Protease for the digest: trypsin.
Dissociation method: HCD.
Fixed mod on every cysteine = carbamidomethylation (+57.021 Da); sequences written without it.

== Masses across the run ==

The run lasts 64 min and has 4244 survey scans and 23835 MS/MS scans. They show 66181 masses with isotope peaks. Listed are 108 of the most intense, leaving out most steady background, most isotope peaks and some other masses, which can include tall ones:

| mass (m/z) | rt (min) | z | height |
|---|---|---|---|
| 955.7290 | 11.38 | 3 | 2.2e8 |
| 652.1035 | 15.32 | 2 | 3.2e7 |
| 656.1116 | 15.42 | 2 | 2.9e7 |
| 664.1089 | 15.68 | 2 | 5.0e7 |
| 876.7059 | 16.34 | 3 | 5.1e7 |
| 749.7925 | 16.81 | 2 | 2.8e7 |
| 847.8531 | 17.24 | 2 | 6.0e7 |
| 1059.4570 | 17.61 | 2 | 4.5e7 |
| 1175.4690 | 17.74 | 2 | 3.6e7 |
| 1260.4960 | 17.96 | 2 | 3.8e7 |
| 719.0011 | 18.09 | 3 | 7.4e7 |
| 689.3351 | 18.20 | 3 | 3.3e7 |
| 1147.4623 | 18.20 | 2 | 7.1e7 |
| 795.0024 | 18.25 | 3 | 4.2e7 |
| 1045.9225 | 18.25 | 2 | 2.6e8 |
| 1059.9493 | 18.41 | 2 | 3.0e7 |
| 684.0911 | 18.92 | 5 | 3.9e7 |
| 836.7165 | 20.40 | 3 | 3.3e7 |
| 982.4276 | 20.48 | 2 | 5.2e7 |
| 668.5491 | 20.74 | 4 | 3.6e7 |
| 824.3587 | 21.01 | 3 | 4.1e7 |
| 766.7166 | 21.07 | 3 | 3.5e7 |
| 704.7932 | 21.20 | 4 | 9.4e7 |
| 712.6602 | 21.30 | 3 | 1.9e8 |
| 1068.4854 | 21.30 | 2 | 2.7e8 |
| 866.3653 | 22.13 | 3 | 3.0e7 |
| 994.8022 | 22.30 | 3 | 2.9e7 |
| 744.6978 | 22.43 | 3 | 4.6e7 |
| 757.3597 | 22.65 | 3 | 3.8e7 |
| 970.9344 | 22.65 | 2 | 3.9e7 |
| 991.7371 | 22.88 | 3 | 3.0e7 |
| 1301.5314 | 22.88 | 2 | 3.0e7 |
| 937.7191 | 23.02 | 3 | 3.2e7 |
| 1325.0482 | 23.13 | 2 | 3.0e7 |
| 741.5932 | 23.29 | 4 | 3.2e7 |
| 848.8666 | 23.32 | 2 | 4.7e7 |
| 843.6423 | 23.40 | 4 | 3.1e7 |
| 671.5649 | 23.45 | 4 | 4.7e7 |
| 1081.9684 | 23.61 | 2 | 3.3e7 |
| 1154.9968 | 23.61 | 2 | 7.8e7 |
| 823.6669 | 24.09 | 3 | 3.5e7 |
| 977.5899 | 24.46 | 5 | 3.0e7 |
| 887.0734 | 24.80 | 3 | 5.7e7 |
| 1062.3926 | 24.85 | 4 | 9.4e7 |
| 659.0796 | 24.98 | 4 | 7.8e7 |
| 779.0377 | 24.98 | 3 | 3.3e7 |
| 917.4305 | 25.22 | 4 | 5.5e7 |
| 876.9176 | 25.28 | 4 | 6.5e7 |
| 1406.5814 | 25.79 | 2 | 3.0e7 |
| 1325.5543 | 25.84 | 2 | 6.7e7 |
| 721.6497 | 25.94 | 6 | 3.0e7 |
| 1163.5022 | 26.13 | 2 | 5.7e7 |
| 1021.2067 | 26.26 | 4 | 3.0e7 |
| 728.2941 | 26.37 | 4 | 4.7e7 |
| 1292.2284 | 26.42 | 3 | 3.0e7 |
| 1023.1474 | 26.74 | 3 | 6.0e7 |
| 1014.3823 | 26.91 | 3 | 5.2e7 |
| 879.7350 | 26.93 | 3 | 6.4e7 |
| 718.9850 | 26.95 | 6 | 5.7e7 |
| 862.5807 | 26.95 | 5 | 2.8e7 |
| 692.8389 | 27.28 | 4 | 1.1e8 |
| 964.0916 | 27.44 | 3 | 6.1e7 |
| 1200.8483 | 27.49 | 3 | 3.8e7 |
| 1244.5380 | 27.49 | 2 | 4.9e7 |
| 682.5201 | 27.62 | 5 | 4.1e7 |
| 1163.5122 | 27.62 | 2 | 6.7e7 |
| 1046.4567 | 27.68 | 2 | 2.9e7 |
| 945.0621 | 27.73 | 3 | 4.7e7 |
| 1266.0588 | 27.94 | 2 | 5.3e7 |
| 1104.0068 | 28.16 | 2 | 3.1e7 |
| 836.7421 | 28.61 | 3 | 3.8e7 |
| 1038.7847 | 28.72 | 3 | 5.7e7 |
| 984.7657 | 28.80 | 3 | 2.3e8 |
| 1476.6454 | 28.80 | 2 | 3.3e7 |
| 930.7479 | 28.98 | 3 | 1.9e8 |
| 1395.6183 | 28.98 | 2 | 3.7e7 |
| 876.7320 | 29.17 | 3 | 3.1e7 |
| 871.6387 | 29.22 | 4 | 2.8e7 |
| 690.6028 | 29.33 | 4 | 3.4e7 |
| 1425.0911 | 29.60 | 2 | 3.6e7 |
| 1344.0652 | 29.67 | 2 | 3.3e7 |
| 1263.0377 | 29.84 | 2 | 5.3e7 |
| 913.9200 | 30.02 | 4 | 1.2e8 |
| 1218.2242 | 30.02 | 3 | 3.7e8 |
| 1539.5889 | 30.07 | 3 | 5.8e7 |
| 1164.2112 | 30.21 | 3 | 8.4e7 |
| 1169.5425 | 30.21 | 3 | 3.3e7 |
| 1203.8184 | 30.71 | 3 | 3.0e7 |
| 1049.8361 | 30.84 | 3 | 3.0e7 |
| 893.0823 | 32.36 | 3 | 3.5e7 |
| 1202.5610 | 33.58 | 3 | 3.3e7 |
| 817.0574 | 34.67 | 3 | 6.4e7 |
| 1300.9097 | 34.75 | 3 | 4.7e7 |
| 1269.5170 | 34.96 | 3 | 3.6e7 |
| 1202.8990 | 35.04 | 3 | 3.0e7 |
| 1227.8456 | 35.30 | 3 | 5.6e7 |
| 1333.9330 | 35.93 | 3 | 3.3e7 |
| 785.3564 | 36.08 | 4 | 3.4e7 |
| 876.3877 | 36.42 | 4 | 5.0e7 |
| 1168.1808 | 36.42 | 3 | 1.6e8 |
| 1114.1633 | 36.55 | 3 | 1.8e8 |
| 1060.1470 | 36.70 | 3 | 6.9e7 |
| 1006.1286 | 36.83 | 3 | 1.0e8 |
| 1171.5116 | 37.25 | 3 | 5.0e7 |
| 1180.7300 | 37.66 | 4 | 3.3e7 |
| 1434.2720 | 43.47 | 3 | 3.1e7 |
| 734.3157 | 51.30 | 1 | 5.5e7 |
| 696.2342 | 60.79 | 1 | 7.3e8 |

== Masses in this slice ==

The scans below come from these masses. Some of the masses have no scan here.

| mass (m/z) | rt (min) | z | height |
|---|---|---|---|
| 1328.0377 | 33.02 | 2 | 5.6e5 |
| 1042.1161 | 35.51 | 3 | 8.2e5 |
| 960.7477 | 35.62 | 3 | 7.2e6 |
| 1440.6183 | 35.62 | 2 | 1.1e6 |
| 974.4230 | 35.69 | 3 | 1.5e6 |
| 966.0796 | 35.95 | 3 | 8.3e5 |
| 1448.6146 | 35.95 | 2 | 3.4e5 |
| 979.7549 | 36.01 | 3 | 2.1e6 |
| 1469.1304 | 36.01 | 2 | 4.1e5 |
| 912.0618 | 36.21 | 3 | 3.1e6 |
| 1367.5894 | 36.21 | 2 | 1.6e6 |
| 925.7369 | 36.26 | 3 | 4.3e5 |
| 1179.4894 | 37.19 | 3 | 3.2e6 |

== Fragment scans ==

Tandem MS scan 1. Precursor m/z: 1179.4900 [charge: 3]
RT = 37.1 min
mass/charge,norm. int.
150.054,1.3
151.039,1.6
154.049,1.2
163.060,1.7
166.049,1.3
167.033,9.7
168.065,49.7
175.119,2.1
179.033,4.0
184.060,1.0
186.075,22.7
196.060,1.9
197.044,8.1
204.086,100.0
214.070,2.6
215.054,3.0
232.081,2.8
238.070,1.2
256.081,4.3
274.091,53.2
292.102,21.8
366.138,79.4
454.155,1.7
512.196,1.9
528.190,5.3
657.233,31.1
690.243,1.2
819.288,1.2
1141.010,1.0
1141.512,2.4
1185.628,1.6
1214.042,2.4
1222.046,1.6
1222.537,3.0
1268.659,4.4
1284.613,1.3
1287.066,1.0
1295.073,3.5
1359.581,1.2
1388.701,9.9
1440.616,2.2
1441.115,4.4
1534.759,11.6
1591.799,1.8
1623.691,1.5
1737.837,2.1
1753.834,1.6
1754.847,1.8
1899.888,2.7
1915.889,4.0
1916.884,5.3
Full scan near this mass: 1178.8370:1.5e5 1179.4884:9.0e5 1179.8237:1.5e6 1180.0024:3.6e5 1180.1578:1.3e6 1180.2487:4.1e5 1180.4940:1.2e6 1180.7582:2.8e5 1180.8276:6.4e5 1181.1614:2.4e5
Peak assignments: -
Suggested sequence: unassigned

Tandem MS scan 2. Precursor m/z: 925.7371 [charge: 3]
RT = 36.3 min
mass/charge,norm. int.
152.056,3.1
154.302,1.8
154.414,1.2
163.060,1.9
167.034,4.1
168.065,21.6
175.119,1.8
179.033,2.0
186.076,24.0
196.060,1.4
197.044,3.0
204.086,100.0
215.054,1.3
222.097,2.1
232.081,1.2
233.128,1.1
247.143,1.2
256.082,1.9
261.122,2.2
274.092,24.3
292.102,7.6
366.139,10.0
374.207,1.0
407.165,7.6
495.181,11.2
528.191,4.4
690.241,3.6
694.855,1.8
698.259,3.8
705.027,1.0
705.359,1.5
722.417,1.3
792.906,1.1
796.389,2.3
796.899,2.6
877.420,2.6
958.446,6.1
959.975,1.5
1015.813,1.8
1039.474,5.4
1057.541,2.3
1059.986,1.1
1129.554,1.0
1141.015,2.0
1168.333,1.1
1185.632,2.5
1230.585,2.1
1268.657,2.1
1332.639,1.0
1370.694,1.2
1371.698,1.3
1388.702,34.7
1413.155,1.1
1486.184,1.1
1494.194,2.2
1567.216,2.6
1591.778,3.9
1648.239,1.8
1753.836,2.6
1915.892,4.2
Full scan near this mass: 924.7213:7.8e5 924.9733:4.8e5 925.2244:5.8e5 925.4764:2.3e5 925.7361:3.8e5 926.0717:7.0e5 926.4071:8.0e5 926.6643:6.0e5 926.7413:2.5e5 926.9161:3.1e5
Peak assignments:
168.065,HexNAc-2H2O
175.119,y1
186.076,HexNAc-H2O
204.086,HexNAc
274.092,NeuAc-H2O
292.102,NeuAc
366.139,HexHexNAc
528.191,Hex2HexNAc
694.855,Y1^2+
722.417,y6
796.389,Y2^2+
877.420,Y3^2+
958.446,Y4^2+
1039.474,Y5^2+
1185.632,Y0
1388.702,Y1
1591.778,Y2
1753.836,Y3
1915.892,Y4
Suggested sequence: SYN[+1589.5714]VTSVLFR
Confidence: 90%
Other candidates: n/a

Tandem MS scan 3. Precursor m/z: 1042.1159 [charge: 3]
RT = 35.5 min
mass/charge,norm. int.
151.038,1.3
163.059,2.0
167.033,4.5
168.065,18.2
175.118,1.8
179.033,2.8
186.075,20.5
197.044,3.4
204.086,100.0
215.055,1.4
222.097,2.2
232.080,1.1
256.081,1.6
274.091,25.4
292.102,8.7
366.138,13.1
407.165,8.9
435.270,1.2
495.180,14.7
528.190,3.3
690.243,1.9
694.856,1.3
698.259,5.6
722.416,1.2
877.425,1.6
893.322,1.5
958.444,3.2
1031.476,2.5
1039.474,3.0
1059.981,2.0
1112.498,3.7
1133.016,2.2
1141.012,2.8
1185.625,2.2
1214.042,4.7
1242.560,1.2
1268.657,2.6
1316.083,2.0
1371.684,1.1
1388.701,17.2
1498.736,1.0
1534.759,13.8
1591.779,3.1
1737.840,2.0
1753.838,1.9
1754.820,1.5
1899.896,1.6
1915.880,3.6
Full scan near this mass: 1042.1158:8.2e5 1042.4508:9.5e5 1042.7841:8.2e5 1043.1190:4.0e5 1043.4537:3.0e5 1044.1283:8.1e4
Peak assignments:
168.065,HexNAc-2H2O
175.118,y1
186.075,HexNAc-H2O
204.086,HexNAc
274.091,NeuAc-H2O
292.102,NeuAc
366.138,HexHexNAc
435.270,y3
528.190,Hex2HexNAc
694.856,Y1^2+
722.416,y6
877.425,Y3^2+
958.444,Y4^2+
1039.474,Y5^2+
1185.625,Y0
1388.701,Y1
1534.759,Y1+Fuc
1591.779,Y2
1737.840,Y2+Fuc
1753.838,Y3
1915.880,Y4
Suggested sequence: SYN[+1938.7087]VTSVLFR
Confidence: 90%
Other candidates: n/a

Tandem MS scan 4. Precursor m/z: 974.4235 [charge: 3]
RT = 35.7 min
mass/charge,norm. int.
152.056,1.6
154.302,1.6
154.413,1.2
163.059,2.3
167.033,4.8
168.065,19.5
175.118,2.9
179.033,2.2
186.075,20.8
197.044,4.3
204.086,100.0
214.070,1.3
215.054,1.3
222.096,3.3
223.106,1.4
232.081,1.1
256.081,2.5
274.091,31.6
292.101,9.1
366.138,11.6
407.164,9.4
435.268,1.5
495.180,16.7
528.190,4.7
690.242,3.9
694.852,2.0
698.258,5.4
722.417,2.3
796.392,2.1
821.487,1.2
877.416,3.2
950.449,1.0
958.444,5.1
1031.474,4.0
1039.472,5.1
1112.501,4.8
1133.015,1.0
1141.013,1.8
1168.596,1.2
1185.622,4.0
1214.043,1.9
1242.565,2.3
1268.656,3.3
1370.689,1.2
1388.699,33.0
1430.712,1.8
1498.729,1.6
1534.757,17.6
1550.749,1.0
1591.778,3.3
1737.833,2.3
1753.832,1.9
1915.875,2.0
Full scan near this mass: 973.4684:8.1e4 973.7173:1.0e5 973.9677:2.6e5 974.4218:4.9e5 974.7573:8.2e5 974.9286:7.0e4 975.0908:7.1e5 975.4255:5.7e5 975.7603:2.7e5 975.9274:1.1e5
Peak assignments:
168.065,HexNAc-2H2O
175.118,y1
186.075,HexNAc-H2O
204.086,HexNAc
223.106,a2
274.091,NeuAc-H2O
292.101,NeuAc
366.138,HexHexNAc
435.268,y3
528.190,Hex2HexNAc
694.852,Y1^2+
722.417,y6
796.392,Y2^2+
821.487,y7
877.416,Y3^2+
958.444,Y4^2+
1039.472,Y5^2+
1185.622,Y0
1388.699,Y1
1534.757,Y1+Fuc
1591.778,Y2
1737.833,Y2+Fuc
1753.832,Y3
1915.875,Y4
Suggested sequence: SYN[+1735.6293]VTSVLFR
Confidence: 90%
Other candidates: n/a

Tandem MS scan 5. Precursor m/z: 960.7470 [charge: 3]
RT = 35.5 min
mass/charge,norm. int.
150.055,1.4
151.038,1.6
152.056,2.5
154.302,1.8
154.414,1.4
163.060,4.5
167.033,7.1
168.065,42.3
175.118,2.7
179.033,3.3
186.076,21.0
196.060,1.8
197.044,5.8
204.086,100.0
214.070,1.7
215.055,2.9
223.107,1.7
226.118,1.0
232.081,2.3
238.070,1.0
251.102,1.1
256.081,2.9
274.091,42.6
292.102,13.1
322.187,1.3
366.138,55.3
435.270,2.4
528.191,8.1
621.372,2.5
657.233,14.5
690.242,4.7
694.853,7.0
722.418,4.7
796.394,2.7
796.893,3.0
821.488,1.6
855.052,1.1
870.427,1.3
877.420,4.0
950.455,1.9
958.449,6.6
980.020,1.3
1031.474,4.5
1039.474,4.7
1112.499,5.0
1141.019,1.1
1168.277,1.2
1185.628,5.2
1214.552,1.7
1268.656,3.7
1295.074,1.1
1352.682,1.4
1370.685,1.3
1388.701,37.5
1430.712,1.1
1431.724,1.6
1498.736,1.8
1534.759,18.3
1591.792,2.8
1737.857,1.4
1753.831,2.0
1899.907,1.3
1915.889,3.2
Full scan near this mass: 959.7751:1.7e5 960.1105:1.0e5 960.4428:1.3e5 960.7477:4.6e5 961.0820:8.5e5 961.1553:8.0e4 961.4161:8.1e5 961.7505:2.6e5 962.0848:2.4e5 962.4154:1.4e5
Peak assignments:
168.065,HexNAc-2H2O
175.118,y1
186.076,HexNAc-H2O
204.086,HexNAc
223.107,a2
251.102,b2
274.091,NeuAc-H2O
292.102,NeuAc
322.187,y2
366.138,HexHexNAc
435.270,y3
528.191,Hex2HexNAc
621.372,y5
657.233,HexHexNAcNeuAc
694.853,Y1^2+
722.418,y6
796.394,Y2^2+
796.893,Y2^2+ isotope
821.488,y7
877.420,Y3^2+
958.449,Y4^2+
1039.474,Y5^2+
1185.628,Y0
1388.701,Y1
1534.759,Y1+Fuc
1591.792,Y2
1737.857,Y2+Fuc
1753.831,Y3
1915.889,Y4
Suggested sequence: SYN[+1694.6027]VTSVLFR
Confidence: 90%
Other candidates: n/a

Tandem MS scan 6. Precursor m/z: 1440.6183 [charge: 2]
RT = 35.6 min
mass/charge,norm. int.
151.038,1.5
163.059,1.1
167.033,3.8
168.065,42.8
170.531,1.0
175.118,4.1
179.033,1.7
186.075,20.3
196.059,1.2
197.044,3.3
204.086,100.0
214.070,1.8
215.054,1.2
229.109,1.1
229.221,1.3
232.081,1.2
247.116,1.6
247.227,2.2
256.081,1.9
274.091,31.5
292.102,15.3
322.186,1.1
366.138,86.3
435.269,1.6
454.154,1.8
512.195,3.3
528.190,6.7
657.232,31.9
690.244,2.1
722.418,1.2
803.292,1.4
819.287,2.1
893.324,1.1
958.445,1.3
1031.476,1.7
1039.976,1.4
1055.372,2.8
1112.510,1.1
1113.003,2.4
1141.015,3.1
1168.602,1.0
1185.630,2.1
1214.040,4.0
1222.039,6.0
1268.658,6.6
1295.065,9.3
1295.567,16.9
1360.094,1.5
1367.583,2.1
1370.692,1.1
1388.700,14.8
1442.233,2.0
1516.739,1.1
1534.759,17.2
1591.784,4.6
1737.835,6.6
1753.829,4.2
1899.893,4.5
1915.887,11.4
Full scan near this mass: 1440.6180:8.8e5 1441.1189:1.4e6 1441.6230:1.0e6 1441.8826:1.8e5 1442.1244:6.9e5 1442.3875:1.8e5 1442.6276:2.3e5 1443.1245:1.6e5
Peak assignments:
168.065,HexNAc-2H2O
175.118,y1
186.075,HexNAc-H2O
204.086,HexNAc
274.091,NeuAc-H2O
292.102,NeuAc
322.186,y2
366.138,HexHexNAc
435.269,y3
512.195,HexHexNAcFuc
528.190,Hex2HexNAc
657.232,HexHexNAcNeuAc
722.418,y6
958.445,Y4^2+
1185.630,Y0
1388.700,Y1
1534.759,Y1+Fuc
1591.784,Y2
1737.835,Y2+Fuc
1753.829,Y3
1915.887,Y4
Suggested sequence: SYN[+1694.6027]VTSVLFR
Confidence: 90%
Other candidates: n/a

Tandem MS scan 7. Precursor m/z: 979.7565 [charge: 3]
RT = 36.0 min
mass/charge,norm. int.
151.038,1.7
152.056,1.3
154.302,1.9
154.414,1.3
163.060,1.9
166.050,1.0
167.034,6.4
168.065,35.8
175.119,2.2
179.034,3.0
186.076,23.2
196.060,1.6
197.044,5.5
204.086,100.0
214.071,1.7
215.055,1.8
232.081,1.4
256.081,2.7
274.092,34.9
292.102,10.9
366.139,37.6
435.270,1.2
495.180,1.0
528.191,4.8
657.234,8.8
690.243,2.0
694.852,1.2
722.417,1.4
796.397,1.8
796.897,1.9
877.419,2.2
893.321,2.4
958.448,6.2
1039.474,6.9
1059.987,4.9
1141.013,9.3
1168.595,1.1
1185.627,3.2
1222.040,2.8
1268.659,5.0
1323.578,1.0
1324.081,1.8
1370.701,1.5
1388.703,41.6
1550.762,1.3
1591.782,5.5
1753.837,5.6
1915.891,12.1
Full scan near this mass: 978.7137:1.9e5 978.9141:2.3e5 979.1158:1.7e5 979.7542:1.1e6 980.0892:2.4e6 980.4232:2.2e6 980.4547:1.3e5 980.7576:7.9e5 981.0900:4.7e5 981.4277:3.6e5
Peak assignments:
168.065,HexNAc-2H2O
175.119,y1
186.076,HexNAc-H2O
204.086,HexNAc
274.092,NeuAc-H2O
292.102,NeuAc
366.139,HexHexNAc
435.270,y3
528.191,Hex2HexNAc
657.234,HexHexNAcNeuAc
694.852,Y1^2+
722.417,y6
796.397,Y2^2+
796.897,Y2^2+ isotope
877.419,Y3^2+
958.448,Y4^2+
1039.474,Y5^2+
1185.627,Y0
1388.703,Y1
1591.782,Y2
1753.837,Y3
1915.891,Y4
Suggested sequence: SYN[+1751.6242]VTSVLFR
Confidence: 90%
Other candidates: n/a

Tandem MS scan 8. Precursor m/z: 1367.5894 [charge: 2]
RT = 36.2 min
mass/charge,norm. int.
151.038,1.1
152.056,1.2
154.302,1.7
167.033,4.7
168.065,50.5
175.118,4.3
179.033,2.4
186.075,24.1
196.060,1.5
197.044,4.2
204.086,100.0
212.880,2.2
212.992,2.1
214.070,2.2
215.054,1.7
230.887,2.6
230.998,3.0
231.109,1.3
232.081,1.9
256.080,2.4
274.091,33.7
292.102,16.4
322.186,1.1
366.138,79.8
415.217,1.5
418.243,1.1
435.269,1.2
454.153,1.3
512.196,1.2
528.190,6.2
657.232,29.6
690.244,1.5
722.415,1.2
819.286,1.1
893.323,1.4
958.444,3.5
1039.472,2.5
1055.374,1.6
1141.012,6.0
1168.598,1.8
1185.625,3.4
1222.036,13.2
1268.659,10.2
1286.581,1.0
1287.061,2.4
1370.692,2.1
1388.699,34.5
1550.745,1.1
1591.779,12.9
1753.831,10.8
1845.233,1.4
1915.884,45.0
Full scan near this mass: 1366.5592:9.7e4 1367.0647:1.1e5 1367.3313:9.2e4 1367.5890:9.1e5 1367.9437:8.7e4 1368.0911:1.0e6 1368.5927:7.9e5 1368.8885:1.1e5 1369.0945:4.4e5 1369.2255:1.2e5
Peak assignments:
168.065,HexNAc-2H2O
175.118,y1
186.075,HexNAc-H2O
204.086,HexNAc
274.091,NeuAc-H2O
292.102,NeuAc
322.186,y2
366.138,HexHexNAc
418.243,y3-NH3
435.269,y3
528.190,Hex2HexNAc
657.232,HexHexNAcNeuAc
722.415,y6
958.444,Y4^2+
1039.472,Y5^2+
1185.625,Y0
1388.699,Y1
1591.779,Y2
1753.831,Y3
1915.884,Y4
Suggested sequence: SYNVTSVLFR plus an N-glycan near 1549 Da; its composition is open
Confidence: 90%
Other candidates: n/a

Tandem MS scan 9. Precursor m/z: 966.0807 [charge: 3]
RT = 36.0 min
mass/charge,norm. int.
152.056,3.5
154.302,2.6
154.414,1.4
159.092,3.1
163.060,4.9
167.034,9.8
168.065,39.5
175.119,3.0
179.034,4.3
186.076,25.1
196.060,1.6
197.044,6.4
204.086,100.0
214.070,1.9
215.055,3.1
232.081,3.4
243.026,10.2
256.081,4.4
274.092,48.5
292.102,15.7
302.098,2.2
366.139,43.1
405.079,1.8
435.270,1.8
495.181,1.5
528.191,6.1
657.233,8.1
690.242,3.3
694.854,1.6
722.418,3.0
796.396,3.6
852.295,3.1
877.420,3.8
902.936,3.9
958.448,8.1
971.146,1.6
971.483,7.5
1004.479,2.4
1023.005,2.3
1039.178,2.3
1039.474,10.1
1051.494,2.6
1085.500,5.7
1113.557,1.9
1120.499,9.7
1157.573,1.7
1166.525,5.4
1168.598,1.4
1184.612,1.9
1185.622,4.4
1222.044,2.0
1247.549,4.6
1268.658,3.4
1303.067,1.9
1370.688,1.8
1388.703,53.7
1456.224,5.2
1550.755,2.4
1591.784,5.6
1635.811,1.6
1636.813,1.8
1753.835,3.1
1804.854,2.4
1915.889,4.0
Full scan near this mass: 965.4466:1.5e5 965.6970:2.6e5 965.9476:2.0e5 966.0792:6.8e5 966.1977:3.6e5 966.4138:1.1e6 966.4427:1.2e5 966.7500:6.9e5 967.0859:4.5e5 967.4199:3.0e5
Peak assignments:
168.065,HexNAc-2H2O
175.119,y1
186.076,HexNAc-H2O
204.086,HexNAc
274.092,NeuAc-H2O
292.102,NeuAc
366.139,HexHexNAc
435.270,y3
528.191,Hex2HexNAc
657.233,HexHexNAcNeuAc
694.854,Y1^2+
722.418,y6
796.396,Y2^2+
877.420,Y3^2+
958.448,Y4^2+
1039.474,Y5^2+
1185.622,Y0
1388.703,Y1
1591.784,Y2
1753.835,Y3
1915.889,Y4
Suggested sequence: SYN[+1710.5977]VTSVLFR
Confidence: 90%
Other candidates: n/a

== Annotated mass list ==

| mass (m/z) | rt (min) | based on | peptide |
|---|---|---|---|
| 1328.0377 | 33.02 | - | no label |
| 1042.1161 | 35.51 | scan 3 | SYN[+1938.7087]VTSVLFR |
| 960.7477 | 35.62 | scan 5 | SYN[+1694.6027]VTSVLFR |
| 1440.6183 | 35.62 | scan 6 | SYN[+1694.6027]VTSVLFR |
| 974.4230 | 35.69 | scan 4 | SYN[+1735.6293]VTSVLFR |
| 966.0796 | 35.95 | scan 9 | SYN[+1710.5977]VTSVLFR |
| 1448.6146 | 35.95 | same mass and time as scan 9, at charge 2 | SYN[+1710.5977]VTSVLFR |
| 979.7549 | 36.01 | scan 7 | SYN[+1751.6242]VTSVLFR |
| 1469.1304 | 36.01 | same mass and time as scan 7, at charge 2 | SYN[+1751.6242]VTSVLFR |
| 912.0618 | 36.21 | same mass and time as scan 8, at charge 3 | SYNVTSVLFR plus an N-glycan near 1549 Da; its composition is open |
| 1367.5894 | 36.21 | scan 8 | SYNVTSVLFR plus an N-glycan near 1549 Da; its composition is open |
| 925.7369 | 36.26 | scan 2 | SYN[+1589.5714]VTSVLFR |
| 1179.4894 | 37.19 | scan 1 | no label |